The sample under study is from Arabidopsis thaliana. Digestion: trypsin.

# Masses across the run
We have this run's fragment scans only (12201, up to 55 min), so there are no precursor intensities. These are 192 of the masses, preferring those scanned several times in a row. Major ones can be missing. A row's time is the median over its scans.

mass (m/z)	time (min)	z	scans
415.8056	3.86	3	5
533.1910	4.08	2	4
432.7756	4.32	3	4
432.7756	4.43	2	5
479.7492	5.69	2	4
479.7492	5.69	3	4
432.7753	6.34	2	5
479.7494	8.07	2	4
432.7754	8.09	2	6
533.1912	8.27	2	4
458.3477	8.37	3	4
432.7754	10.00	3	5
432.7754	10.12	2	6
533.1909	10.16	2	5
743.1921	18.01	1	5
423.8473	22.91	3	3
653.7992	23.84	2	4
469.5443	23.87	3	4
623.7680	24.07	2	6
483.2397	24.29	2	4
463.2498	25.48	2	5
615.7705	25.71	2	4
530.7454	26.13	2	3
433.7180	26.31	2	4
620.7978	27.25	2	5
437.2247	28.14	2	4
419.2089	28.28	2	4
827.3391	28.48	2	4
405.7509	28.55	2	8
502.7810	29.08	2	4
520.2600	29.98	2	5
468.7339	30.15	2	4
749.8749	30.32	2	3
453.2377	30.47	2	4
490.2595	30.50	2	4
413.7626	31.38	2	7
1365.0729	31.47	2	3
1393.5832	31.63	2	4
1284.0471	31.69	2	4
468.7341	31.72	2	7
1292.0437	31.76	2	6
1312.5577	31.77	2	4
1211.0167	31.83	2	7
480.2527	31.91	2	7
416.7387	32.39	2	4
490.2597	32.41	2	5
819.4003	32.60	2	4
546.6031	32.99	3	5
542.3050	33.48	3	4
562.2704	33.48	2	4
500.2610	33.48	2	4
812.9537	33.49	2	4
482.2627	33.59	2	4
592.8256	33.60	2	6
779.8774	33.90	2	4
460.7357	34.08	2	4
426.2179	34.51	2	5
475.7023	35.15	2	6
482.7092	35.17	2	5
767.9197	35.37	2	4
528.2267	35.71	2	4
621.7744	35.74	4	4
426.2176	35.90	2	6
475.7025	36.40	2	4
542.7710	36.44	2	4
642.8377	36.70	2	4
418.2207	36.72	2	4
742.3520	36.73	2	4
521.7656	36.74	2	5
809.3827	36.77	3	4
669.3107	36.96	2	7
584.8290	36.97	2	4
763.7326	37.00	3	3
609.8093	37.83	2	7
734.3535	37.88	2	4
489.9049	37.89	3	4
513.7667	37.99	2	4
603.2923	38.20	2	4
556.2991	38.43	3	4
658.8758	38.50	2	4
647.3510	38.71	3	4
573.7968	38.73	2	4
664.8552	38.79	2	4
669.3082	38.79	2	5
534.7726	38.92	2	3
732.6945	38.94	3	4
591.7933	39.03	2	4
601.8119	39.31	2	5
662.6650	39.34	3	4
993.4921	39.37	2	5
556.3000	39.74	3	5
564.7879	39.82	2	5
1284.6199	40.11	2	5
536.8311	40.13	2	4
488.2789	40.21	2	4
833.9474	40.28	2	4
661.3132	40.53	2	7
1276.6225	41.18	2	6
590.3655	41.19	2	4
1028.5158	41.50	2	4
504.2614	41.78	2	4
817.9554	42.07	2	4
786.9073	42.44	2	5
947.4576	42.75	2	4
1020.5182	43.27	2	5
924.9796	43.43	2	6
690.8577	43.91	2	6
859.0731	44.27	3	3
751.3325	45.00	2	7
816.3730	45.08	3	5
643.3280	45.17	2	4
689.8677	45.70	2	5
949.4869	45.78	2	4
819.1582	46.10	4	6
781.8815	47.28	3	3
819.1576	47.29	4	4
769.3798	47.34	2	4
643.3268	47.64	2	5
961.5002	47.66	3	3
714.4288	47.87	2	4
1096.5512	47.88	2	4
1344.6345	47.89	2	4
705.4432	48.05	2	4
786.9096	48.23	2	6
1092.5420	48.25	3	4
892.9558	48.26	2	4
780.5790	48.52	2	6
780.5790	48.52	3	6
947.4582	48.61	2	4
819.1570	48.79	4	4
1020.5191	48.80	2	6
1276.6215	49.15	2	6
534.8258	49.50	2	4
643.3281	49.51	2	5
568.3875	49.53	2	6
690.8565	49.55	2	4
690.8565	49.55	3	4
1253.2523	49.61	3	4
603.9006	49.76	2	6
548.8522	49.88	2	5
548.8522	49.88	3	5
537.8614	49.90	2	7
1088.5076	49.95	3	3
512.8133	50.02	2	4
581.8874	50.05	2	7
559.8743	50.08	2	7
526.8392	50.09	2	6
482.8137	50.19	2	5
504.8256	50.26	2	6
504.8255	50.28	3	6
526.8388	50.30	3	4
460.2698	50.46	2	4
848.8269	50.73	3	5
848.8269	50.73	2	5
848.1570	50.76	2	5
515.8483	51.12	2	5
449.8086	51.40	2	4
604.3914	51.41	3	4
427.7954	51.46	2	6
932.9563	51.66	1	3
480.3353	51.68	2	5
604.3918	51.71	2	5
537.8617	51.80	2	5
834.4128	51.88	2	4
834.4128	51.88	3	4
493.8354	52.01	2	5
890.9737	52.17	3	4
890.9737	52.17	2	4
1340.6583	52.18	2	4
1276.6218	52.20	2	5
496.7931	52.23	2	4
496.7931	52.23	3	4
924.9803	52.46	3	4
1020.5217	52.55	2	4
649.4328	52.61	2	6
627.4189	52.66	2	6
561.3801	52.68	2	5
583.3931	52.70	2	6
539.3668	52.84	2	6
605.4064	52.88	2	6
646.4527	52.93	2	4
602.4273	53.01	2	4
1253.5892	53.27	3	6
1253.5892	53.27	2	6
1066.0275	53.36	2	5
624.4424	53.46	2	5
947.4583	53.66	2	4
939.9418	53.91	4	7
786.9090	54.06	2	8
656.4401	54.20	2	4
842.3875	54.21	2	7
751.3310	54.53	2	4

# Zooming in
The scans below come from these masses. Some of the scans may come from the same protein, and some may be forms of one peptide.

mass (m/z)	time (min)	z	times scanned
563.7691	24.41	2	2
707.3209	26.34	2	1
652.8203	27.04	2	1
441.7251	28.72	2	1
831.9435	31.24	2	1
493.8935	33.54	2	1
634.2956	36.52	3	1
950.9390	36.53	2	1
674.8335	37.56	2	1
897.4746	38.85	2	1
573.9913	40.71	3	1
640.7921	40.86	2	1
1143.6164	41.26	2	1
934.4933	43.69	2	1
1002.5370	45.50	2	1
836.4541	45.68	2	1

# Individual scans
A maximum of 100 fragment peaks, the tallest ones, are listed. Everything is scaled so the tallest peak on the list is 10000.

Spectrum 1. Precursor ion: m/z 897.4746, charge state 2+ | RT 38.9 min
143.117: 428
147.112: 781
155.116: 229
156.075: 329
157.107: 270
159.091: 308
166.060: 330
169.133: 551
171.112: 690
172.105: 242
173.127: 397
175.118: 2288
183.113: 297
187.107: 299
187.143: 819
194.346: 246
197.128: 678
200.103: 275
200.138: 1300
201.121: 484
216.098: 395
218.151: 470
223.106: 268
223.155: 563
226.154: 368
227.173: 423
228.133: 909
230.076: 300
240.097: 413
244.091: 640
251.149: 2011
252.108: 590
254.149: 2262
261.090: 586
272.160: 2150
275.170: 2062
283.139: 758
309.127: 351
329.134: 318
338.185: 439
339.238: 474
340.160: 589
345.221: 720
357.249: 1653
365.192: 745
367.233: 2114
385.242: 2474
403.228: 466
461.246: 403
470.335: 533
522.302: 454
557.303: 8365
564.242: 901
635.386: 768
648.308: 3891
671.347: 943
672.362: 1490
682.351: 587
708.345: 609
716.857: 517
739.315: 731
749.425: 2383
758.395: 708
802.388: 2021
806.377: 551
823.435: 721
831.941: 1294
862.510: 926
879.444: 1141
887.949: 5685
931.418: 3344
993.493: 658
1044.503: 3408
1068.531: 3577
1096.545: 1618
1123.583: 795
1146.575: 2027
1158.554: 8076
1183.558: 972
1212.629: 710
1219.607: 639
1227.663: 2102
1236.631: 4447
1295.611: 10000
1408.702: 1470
Annotation:
143.12 → a2
147.11 → y1
171.11 → b2
200.14 → y2-H2O
201.12 → y2-NH3
218.15 → y2
223.16 → internal IH-CO
227.17 → internal II
228.13 → internal NI
251.15 → internal IH
252.11 → internal HN
254.15 → b3-H2O
261.09 → internal EM
272.16 → b3
275.17 → y3
283.14 → internal PGQ
340.16 → internal PGQG
357.25 → a4
365.19 → internal IHN
367.23 → b4-H2O
385.24 → b4
403.23 → y4
557.30 → y6
635.39 → b6
648.31 → y12^2+
671.35 → y7
749.43 → b7
802.39 → y8
862.51 → b8
931.42 → y9
1044.50 → y10
1158.55 → y11
1219.61 → b11-NH3
1236.63 → b11
1295.61 → y12
1408.70 → y13
Proposed peptide: IGTIIHNIEMNPGQGAK at M+1
Confidence: 99%
Protein: Large ribosomal subunit protein uL2my, C-terminal part (RPL2-C, Q8VZU4)

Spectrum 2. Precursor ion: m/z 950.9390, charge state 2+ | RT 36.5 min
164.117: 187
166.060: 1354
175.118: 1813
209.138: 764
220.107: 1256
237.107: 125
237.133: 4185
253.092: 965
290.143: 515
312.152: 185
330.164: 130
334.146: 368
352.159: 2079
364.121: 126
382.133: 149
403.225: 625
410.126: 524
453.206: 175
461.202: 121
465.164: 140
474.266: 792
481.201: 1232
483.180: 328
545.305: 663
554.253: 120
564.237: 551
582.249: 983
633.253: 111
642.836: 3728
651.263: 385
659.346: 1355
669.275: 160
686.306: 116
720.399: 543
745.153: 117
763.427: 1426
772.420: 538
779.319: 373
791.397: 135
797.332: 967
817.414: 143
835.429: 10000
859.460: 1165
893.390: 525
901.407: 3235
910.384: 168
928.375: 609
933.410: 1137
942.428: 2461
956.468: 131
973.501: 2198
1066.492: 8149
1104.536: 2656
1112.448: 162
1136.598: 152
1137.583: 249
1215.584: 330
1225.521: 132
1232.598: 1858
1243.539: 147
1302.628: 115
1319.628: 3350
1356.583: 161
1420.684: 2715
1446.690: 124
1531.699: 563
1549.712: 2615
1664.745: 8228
Annotation:
175.12 → y1
209.14 → a2
237.13 → b2
253.09 → internal HD
290.14 → y2
334.15 → b3-H2O
352.16 → b3
364.12 → internal HDE-H2O
382.13 → internal HDE
403.23 → y3
453.21 → a4
474.27 → y4
481.20 → b4
483.18 → internal HDET
545.31 → y5
554.25 → a5
564.24 → b5-H2O
582.25 → b5
651.26 → b6-H2O
659.35 → y6
669.28 → b6
772.42 → y7
779.32 → b7-H2O
797.33 → b7
859.46 → y8
901.41 → y16^2+
910.38 → b8-H2O
928.38 → b8
942.43 → precursor-NH3^2+
956.47 → y9-NH3
973.50 → y9
1104.54 → y10
1215.58 → y11-NH3
1225.52 → b11-NH3
1232.60 → y11
1319.63 → y12
1356.58 → b12
1420.68 → y13
1531.70 → y14-H2O
1549.71 → y14
1664.75 → y15
Proposed peptide: VHDETSQMNSINAAIDR
Confidence: 90%
Protein: Protein SUPPRESSOR OF FRI 4 (SUF4, Q9C5G0)

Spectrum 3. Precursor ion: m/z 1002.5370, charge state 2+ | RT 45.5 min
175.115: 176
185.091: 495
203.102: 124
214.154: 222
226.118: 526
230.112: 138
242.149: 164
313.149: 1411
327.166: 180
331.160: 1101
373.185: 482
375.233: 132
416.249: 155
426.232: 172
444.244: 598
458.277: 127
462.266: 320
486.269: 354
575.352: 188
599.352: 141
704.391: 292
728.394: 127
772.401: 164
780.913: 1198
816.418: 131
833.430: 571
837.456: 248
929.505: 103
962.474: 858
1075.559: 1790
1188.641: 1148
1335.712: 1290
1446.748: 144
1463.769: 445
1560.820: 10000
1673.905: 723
Annotation:
185.09 → b2-H2O
203.10 → b2
214.15 → internal QL-CO
226.12 → internal PQ
230.11 → internal TQ
242.15 → internal QL
313.15 → b3-H2O
331.16 → b3
373.19 → internal PQF
375.23 → y3
416.25 → a4
426.23 → b4-H2O
444.24 → b4
462.27 → y4
486.27 → internal LPQF
575.35 → y5
599.35 → internal PQFIL
704.39 → y6
728.39 → internal PQFILE
772.40 → y13-NH3^2+
780.91 → y13^2+
816.42 → b7
833.43 → y7
837.46 → y14^2+
929.51 → b8
962.47 → y8
1075.56 → y9
1188.64 → y10
1335.71 → y11
1446.75 → y12-NH3
1463.77 → y12
1560.82 → y13
1673.91 → y14
Proposed peptide: TTQLPQFILEEEISSLR
Confidence: 99%
Protein: DExH-box ATP-dependent RNA helicase DExH1 (At2g35920, F4ILR7)

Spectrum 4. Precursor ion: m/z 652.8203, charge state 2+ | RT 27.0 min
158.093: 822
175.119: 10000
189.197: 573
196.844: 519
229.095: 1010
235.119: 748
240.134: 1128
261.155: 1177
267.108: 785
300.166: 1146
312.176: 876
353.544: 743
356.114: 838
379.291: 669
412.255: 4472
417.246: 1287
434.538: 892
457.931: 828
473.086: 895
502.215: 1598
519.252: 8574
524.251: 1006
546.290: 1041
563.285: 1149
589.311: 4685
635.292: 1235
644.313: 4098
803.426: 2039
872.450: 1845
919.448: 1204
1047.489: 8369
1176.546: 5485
Annotation:
158.09 → y1-NH3
175.12 → y1
240.13 → b2-H2O
417.25 → y3
502.22 → b4
524.25 → y8^2+
546.29 → y4
644.31 → precursor-NH3^2+
803.43 → y6
1047.49 → y8
1176.55 → y9
Proposed peptide: KEEDEKELER
Confidence: 99%
Protein: Probable splicing factor 3A subunit 1 (At1g14650, Q8RXF1)

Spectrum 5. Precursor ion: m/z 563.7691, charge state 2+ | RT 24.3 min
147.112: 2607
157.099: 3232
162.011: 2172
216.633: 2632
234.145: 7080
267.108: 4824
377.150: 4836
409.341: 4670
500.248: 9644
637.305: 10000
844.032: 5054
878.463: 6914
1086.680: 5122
Annotation:
147.11 → y1
234.15 → y2
267.11 → internal HE
377.15 → b3
500.25 → y4
637.31 → y5
Proposed peptide: TM(ox)QIHHESK
Confidence: 99%
Protein: Protein METHYLENE BLUE SENSITIVITY 2 (MBS2, Q9FFD8) (or a close relative)

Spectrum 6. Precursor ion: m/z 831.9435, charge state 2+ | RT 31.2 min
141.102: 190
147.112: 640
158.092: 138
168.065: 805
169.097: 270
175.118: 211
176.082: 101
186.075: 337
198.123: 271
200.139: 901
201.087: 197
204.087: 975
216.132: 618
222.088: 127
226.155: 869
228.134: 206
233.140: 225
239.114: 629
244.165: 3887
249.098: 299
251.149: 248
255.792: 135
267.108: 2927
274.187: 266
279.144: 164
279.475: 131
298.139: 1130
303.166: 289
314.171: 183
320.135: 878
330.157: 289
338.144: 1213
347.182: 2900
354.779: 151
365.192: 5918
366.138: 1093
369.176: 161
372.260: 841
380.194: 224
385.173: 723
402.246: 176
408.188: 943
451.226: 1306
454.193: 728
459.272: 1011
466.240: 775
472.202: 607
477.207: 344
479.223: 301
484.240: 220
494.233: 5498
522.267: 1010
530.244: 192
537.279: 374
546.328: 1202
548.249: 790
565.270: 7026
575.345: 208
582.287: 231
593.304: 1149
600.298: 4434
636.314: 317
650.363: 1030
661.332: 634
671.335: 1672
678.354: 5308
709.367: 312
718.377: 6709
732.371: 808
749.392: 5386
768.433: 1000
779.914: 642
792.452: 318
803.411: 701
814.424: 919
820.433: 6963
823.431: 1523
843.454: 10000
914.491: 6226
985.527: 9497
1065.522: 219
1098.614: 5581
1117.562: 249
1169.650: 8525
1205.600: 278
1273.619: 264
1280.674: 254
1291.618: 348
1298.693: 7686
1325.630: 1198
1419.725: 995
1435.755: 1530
Annotation:
141.10 → internal AP-CO
147.11 → y1
169.10 → internal AP
198.12 → internal SK-H2O
200.14 → a2
201.09 → internal EA
216.13 → internal SK
226.16 → y2-H2O
228.13 → b2
239.11 → internal HE-CO
244.17 → y2
249.10 → internal HE-H2O
251.15 → internal LH
267.11 → internal HE
298.14 → internal PAE
303.17 → internal SSK
314.17 → internal EAL
320.14 → internal HEA-H2O
338.14 → internal HEA
347.18 → b3-H2O
365.19 → b3
369.18 → internal APAE
372.26 → y3
380.19 → internal LHE
385.17 → internal PAES
451.23 → internal LHEA
466.24 → a4
472.20 → internal PAESS
477.21 → b4-NH3
494.23 → b4
537.28 → a5
546.33 → y5
548.25 → b5-NH3
565.27 → b5
600.30 → internal PAESSK
650.36 → a6
661.33 → b6-NH3
678.35 → b6
709.37 → y14-H2O^2+
718.38 → y14^2+
732.37 → b7-NH3
749.39 → b7
820.43 → b8
823.43 → precursor-NH3^2+
843.45 → y8
914.49 → y9
985.53 → y10
1098.61 → y11
1117.56 → b11
1169.65 → y12
1273.62 → b13-H2O
1280.67 → y13-H2O
1291.62 → b13
1298.69 → y13
1419.73 → b14
1435.76 → y14
Proposed peptide: NLHEALAAPAESSKPK
Confidence: 99%
Protein: Protein METHYLENE BLUE SENSITIVITY 2 (MBS2, Q9FFD8)

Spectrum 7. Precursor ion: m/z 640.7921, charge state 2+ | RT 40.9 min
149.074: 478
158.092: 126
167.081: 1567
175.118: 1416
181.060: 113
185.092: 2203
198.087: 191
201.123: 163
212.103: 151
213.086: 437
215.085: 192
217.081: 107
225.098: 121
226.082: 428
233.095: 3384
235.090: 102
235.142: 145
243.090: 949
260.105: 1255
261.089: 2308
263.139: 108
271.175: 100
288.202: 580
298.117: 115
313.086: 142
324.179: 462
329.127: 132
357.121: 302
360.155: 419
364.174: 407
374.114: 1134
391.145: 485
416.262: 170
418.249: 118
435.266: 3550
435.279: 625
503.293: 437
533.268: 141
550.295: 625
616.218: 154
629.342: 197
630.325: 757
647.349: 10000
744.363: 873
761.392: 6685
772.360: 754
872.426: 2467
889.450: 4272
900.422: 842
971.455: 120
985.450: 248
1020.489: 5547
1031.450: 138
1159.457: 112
Annotation:
158.09 → y1-NH3
175.12 → y1
185.09 → internal PD-CO
212.10 → internal NP
213.09 → internal PD
233.10 → a2
260.11 → internal MQ
261.09 → b2
271.18 → y2-NH3
288.20 → y2
324.18 → y5^2+
360.16 → internal PDF
391.15 → internal MMQ
435.27 → y3
533.27 → y4-NH3
550.30 → y4
616.22 → b5-H2O
629.34 → y5-H2O
630.33 → y5-NH3
647.35 → y5
744.36 → y6-NH3
761.39 → y6
872.43 → y7-NH3
889.45 → y7
1020.49 → y8
Proposed peptide: EMMQNPDFLR
Confidence: 99%
Protein: Ubiquitin domain-containing protein DSK2a (DSK2A, Q9SII9) (or a close relative)

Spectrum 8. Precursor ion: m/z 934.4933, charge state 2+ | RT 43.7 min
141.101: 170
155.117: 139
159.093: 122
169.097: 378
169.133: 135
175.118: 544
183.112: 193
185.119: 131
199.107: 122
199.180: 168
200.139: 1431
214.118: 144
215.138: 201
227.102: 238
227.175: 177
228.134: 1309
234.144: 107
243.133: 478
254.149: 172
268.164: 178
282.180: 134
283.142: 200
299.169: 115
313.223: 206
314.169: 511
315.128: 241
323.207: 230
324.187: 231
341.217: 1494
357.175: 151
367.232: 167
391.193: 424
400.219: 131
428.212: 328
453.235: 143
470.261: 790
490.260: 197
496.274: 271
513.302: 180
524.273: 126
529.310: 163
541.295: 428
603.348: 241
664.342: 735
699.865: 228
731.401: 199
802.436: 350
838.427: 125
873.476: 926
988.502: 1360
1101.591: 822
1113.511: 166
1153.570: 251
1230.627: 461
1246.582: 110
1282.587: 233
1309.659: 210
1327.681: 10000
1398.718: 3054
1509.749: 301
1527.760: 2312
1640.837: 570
Annotation:
141.10 → internal AP-CO
169.10 → internal AP
175.12 → y1
199.11 → internal PE-CO
199.18 → internal LL-CO
200.14 → a2
215.14 → internal LE-CO
227.10 → internal PE
227.18 → internal LL
228.13 → b2
243.13 → internal LE
313.22 → a3
314.17 → internal LEA
323.21 → b3-H2O
324.19 → b3-NH3
341.22 → b3
391.19 → y3
453.24 → b4-NH3
470.26 → b4
490.26 → y4
513.30 → a5
524.27 → b5-NH3
541.30 → b5
603.35 → y5
664.34 → y12^2+
699.87 → y13^2+
731.40 → y6
802.44 → y7
873.48 → y8
988.50 → y9
1101.59 → y10
1230.63 → y11
1309.66 → y12-H2O
1327.68 → y12
1398.72 → y13
1509.75 → y14-H2O
1527.76 → y14
1640.84 → y15
Proposed peptide: NLLEAPEIDAAQLVTDR
Confidence: 99%
Protein: Protein transport protein SEC23 G (SEC23G, Q84WI4)

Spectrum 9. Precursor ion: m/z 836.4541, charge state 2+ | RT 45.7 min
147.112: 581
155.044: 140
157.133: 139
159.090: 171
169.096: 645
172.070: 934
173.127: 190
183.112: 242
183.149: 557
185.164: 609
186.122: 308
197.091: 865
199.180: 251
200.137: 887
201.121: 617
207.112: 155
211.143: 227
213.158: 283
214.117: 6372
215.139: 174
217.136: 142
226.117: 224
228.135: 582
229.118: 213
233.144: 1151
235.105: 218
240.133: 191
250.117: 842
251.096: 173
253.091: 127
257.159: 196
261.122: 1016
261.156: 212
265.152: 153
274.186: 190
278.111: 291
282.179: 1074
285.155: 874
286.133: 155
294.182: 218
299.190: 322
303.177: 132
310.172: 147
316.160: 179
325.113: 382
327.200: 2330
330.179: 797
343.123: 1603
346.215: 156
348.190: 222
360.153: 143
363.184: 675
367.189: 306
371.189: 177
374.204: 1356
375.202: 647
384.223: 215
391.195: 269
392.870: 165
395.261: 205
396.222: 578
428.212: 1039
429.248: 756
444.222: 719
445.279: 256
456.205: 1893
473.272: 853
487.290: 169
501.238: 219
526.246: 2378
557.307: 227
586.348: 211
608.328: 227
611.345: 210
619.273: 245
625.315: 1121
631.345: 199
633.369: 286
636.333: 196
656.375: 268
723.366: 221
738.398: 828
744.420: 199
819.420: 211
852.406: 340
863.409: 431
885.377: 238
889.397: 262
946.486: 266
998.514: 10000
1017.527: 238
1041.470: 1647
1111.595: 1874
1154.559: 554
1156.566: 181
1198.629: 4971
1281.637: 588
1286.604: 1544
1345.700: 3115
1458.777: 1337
Annotation:
147.11 → y1
173.13 → internal SL-CO
183.11 → internal SL-H2O
183.15 → internal LP-CO
185.16 → internal LV-CO
186.12 → a2
197.09 → b2-NH3
200.14 → internal NL-CO
201.12 → internal SL
207.11 → internal FS-CO
211.14 → internal LP
213.16 → internal LV
214.12 → b2
228.14 → internal NL
235.11 → internal FS
261.12 → internal PY
261.16 → internal LF
310.17 → b3-NH3
327.20 → b3
330.18 → internal LFS-H2O
348.19 → internal LFS
363.18 → y3
374.20 → internal LPY
375.20 → internal NLF
473.27 → internal PYLV
487.29 → internal LPYL
526.25 → y4
625.32 → y5
636.33 → internal PYLVY
656.38 → b6-H2O
723.37 → internal PYLVYS
738.40 → y6
998.51 → y8
1111.60 → y9
1198.63 → y10
1345.70 → y11
1458.78 → y12
Proposed peptide: VNLFSLPYLVYSEK
Confidence: 99%
Protein: DExH-box ATP-dependent RNA helicase DExH1 (At2g35920, F4ILR7)
Probably mixed in: NYITYAMALLQENK (2+), giving b2 278.11, b3 391.20, y6 744.42, y9 1017.53, y11 1281.64

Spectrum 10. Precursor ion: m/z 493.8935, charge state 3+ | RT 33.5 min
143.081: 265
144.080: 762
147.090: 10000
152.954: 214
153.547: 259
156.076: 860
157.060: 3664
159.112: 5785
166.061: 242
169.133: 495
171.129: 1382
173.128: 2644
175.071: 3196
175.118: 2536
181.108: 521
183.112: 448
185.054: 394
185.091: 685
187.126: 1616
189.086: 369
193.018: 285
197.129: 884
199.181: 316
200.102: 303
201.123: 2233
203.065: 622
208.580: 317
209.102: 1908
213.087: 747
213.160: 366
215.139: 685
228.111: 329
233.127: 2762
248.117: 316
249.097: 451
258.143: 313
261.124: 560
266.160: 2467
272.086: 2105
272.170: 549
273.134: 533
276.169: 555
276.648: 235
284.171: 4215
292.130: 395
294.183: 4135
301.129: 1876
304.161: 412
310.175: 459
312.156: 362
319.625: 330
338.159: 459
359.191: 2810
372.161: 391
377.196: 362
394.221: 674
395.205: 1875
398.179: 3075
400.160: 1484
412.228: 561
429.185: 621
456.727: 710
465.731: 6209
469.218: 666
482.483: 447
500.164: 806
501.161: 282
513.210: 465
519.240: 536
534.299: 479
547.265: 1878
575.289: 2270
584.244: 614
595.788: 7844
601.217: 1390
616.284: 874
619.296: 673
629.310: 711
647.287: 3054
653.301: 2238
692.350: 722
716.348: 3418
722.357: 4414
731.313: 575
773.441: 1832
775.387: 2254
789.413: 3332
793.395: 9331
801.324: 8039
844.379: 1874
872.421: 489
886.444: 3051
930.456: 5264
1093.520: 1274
Annotation:
157.06 → b2-H2O
175.07 → b2
266.16 → y2-H2O
272.09 → b3-H2O
284.17 → y2
394.22 → y3-H2O
395.21 → y3-NH3
398.18 → internal PYH
412.23 → y3
429.19 → internal YQH
465.73 → y7^2+
469.22 → internal PYHA
513.21 → internal DPYH
547.27 → y8^2+
575.29 → y4
595.79 → y9^2+
616.28 → internal PYHAF
653.30 → y10^2+
722.36 → y5
793.40 → y6
930.46 → y7
1093.52 → y8
Proposed peptide: SSDPYHAFYQHK
Confidence: 99%
Protein: Probable splicing factor 3A subunit 1 (At1g14650, Q8RXF1)

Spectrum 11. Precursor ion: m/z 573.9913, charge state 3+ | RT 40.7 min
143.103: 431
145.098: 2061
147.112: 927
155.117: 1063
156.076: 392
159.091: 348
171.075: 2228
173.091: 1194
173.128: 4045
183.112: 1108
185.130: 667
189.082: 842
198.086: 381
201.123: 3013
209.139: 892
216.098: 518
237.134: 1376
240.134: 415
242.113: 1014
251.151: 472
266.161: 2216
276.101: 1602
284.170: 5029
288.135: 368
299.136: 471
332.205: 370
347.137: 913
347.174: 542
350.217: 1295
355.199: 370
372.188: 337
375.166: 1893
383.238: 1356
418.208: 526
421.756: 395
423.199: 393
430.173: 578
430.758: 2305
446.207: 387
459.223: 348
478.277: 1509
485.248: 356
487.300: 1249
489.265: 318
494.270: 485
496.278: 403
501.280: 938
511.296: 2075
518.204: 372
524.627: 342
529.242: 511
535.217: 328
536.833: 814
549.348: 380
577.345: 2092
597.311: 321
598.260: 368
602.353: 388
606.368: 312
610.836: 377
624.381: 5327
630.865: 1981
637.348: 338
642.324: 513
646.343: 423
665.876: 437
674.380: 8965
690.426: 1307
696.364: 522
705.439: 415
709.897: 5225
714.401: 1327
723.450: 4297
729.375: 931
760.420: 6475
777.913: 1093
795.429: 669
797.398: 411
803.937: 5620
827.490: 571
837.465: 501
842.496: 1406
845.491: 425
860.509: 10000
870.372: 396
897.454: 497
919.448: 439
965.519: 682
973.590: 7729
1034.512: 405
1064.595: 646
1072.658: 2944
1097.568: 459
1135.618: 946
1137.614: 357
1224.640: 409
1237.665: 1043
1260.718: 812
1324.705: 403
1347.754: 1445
Annotation:
145.10 → internal TA-CO
147.11 → y1
173.09 → internal TA
173.13 → a2
183.11 → b2-H2O
198.09 → internal ASG-H2O
201.12 → b2
209.14 → internal HV-CO
216.10 → internal ASG
237.13 → internal HV
251.15 → internal IH
266.16 → y2-H2O
276.10 → internal SGM
284.17 → y2
288.14 → internal GMV
347.14 → internal ASGM
350.22 → internal VIH
355.20 → b4-H2O
375.17 → internal SGMV
383.24 → y3
430.76 → y7^2+
478.28 → internal HVLQ
487.30 → y8^2+
494.27 → y4-NH3
511.30 → y4
536.83 → y9^2+
602.35 → y10^2+
624.38 → y5
630.87 → y11^2+
674.38 → y12^2+
709.90 → y13^2+
723.45 → y6
760.42 → y14^2+
795.43 → y15-NH3^2+
803.94 → y15^2+
860.51 → y7
973.59 → y8
1072.66 → y9
1260.72 → y11
1347.75 → y12
Proposed peptide: LSTASGMVIHVLQVHK
Confidence: 99%
Protein: Protein SUPPRESSOR OF FRI 4 (SUF4, Q9C5G0)

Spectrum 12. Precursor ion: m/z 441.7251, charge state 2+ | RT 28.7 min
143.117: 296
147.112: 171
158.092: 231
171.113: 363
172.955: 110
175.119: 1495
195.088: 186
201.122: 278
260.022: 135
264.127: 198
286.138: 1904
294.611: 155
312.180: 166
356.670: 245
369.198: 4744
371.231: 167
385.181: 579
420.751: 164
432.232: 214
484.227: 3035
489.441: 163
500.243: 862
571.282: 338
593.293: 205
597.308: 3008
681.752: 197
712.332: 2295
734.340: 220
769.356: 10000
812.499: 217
Annotation:
143.12 → a2
158.09 → y1-NH3
171.11 → b2
175.12 → y1
195.09 → internal GH
286.14 → b3
312.18 → y2
356.67 → y6^2+
369.20 → y3
385.18 → y7^2+
484.23 → y4
597.31 → y5
712.33 → y6
769.36 → y7
Proposed peptide: IGDIDGHR
Confidence: 99%
Protein: Glycine-rich RNA-binding protein RZ1B (RZ1B, O22703)

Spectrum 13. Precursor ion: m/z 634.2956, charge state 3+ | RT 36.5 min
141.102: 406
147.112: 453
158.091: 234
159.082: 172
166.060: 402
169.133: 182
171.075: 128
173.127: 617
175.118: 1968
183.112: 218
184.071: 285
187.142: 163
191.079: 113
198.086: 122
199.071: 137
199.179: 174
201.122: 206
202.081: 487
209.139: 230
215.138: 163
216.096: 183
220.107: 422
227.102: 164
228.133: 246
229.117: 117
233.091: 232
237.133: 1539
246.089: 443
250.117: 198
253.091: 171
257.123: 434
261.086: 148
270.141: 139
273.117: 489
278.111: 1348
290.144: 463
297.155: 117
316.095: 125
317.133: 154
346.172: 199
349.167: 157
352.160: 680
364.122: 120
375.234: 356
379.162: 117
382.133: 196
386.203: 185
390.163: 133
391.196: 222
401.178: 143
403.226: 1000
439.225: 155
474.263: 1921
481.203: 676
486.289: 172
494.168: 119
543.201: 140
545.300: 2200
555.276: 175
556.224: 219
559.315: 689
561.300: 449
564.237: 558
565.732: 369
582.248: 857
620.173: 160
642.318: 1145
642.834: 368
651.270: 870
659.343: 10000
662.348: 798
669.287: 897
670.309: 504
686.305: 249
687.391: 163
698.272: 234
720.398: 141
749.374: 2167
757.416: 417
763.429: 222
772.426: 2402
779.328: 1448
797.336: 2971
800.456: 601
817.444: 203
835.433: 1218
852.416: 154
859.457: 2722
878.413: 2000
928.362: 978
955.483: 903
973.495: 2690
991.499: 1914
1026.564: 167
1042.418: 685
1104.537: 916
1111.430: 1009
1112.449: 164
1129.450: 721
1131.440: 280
Same neutral mass as scan 2, in a different charge state and at about the same time. Shared peaks include scan 2's y3, y4, y5, y6, y7, y8, y9 and y10.
Annotation:
158.09 → y1-NH3
173.13 → internal SI-CO
175.12 → y1
183.11 → internal SI-H2O
184.07 → internal NS-H2O
198.09 → internal SQ-H2O
201.12 → internal SI
202.08 → internal NS
209.14 → a2
216.10 → internal SQ
228.13 → internal IN
229.12 → internal ID
237.13 → b2
246.09 → internal MN
253.09 → internal HD
257.12 → internal NAA
273.12 → y2-NH3
290.14 → y2
352.16 → b3
364.12 → internal HDE-H2O
382.13 → internal HDE
386.20 → y3-NH3
390.16 → b7-H2O^2+
403.23 → y3
474.26 → y4
481.20 → b4
545.30 → y5
556.22 → b10-H2O^2+
564.24 → b5-H2O
582.25 → b5
642.32 → y6-NH3
651.27 → b6-H2O
659.34 → y6
772.43 → y7
779.33 → b7-H2O
797.34 → b7
859.46 → y8
955.48 → y9-H2O
973.50 → y9
1042.42 → b9
1104.54 → y10
1111.43 → b10-H2O
1129.45 → b10
Proposed peptide: VHDETSQMNSINAAIDR
Confidence: 99%
Protein: Protein SUPPRESSOR OF FRI 4 (SUF4, Q9C5G0)

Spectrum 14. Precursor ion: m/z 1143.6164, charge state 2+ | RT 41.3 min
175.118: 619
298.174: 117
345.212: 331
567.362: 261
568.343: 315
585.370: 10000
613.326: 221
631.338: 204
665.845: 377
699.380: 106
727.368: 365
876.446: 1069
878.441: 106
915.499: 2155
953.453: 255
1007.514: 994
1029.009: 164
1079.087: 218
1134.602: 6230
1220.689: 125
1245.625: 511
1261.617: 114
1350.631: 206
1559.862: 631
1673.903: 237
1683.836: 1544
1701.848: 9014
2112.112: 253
Annotation:
175.12 → y1
298.17 → internal PSI
567.36 → y5-H2O
568.34 → y5-NH3
585.37 → y5
613.33 → b5
699.38 → a6
727.37 → b6
915.50 → y16^2+
953.45 → b8
1079.09 → y19^2+
1134.60 → precursor-H2O^2+
1220.69 → y11
1559.86 → y14
1673.90 → y15
1683.84 → b15-H2O
1701.85 → b15
2112.11 → b19
Proposed peptide: ELVDRNPELGHVLNDPSILR
Confidence: 90%
Protein: Ubiquitin domain-containing protein DSK2a (DSK2A, Q9SII9) (or a close relative)

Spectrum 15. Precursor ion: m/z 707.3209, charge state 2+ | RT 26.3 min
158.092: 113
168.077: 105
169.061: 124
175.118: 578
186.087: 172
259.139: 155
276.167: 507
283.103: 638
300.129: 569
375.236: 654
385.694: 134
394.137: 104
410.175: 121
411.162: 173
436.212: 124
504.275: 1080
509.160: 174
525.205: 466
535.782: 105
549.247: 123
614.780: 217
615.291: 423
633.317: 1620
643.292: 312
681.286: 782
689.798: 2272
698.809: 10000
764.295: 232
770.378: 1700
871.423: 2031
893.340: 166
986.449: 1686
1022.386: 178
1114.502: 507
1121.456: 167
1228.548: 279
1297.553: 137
Annotation:
158.09 → a2
168.08 → b2-H2O
169.06 → b2-NH3
175.12 → y1
186.09 → b2
259.14 → y2-NH3
276.17 → y2
283.10 → b3-NH3
300.13 → b3
375.24 → y3
385.69 → y6^2+
410.18 → b4-H2O
411.16 → b4-NH3
436.21 → y7^2+
504.28 → y4
525.21 → b5-H2O
549.25 → y9-NH3^2+
614.78 → y10^2+
633.32 → y5
643.29 → y11^2+
698.81 → precursor-NH3^2+
764.30 → b7-NH3
770.38 → y6
871.42 → y7
893.34 → b8-NH3
986.45 → y8
1022.39 → b9-NH3
1114.50 → y9
1121.46 → b10-NH3
1228.55 → y10
Proposed peptide: QGNQDTHEEVTR
Confidence: 99%
Protein: Protein TONNEAU 1a (TON1A, Q9FQ25)

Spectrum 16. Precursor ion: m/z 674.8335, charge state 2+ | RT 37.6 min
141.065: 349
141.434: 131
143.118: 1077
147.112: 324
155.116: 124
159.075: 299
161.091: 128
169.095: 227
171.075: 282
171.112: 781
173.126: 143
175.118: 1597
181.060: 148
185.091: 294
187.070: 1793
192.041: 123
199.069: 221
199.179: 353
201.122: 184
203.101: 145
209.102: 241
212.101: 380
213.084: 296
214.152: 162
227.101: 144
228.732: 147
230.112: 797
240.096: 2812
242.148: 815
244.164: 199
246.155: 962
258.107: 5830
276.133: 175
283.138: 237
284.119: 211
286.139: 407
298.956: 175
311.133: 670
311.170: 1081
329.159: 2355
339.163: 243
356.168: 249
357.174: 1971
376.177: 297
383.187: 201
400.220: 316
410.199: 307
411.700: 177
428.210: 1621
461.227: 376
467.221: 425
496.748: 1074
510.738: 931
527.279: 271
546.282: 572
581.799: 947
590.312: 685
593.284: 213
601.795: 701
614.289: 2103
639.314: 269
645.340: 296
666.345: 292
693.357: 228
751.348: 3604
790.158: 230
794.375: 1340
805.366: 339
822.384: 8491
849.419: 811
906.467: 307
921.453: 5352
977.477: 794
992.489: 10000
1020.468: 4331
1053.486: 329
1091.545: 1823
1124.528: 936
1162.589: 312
Annotation:
143.12 → internal AV-CO
159.08 → a2
171.11 → internal AV
175.12 → y1
187.07 → b2
209.10 → internal AH
230.11 → a3
240.10 → b3-H2O
242.15 → internal AVA
258.11 → b3
286.14 → internal DAV
339.16 → b4-H2O
356.17 → internal AHF
357.17 → b4
410.20 → b5-H2O
411.70 → y6^2+
428.21 → b5
461.23 → y7^2+
467.22 → y3
496.75 → y8^2+
527.28 → b6
546.28 → y9^2+
581.80 → y10^2+
614.29 → y4
639.31 → y11^2+
751.35 → y5
822.38 → y6
921.45 → y7
992.49 → y8
1162.59 → y10
Proposed peptide: ADAVAVAHFYER
Confidence: 99%
Protein: Pentatricopeptide repeat-containing protein At3g48250, chloroplastic (At3g48250, Q9STK5)

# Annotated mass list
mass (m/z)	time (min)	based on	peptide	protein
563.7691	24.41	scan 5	TM(ox)QIHHESK	MBS2 (or a close relative)
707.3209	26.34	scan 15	QGNQDTHEEVTR	TON1A
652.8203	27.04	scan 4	KEEDEKELER	At1g14650
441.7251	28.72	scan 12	IGDIDGHR	RZ1B
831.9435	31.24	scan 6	NLHEALAAPAESSKPK	MBS2
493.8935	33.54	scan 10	SSDPYHAFYQHK	At1g14650
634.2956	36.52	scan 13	VHDETSQMNSINAAIDR	SUF4
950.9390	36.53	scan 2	VHDETSQMNSINAAIDR	SUF4
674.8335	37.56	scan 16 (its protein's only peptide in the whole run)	ADAVAVAHFYER	At3g48250 (rests on one peptide)
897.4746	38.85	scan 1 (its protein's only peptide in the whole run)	IGTIIHNIEMNPGQGAK at M+1	RPL2-C (rests on one peptide)
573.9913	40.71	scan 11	LSTASGMVIHVLQVHK	SUF4
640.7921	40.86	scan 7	EMMQNPDFLR	DSK2A (or a close relative)
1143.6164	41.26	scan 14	ELVDRNPELGHVLNDPSILR	DSK2A (or a close relative)
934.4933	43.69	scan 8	NLLEAPEIDAAQLVTDR	SEC23G
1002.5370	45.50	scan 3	TTQLPQFILEEEISSLR	At2g35920
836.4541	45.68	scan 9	VNLFSLPYLVYSEK	At2g35920

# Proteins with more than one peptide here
- Scans 2, 11 and 13: 2 peptides of Protein SUPPRESSOR OF FRI 4 (SUF4, Q9C5G0). These scans cover residues 45-60 and 338-354 of its 367 residues.
- Scans 3 and 9: 2 peptides of DExH-box ATP-dependent RNA helicase DExH1 (At2g35920, F4ILR7). These scans cover residues 258-274 and 886-899 of its 995 residues.
- Scans 4 and 10: 2 peptides of Probable splicing factor 3A subunit 1 (At1g14650, Q8RXF1). These scans cover residues 105-116 and 286-295 of its 785 residues.
- Scans 5 and 6: 2 peptides of Protein METHYLENE BLUE SENSITIVITY 2 (MBS2, Q9FFD8). These scans cover residues 61-69 and 80-95 of its 104 residues. 1 of the peptides could also come from a close relative.
- Scans 7 and 14: 2 peptides of Ubiquitin domain-containing protein DSK2a (DSK2A, Q9SII9). These scans cover residues 197-216 and 413-422 of its 538 residues. Each could also come from a close relative.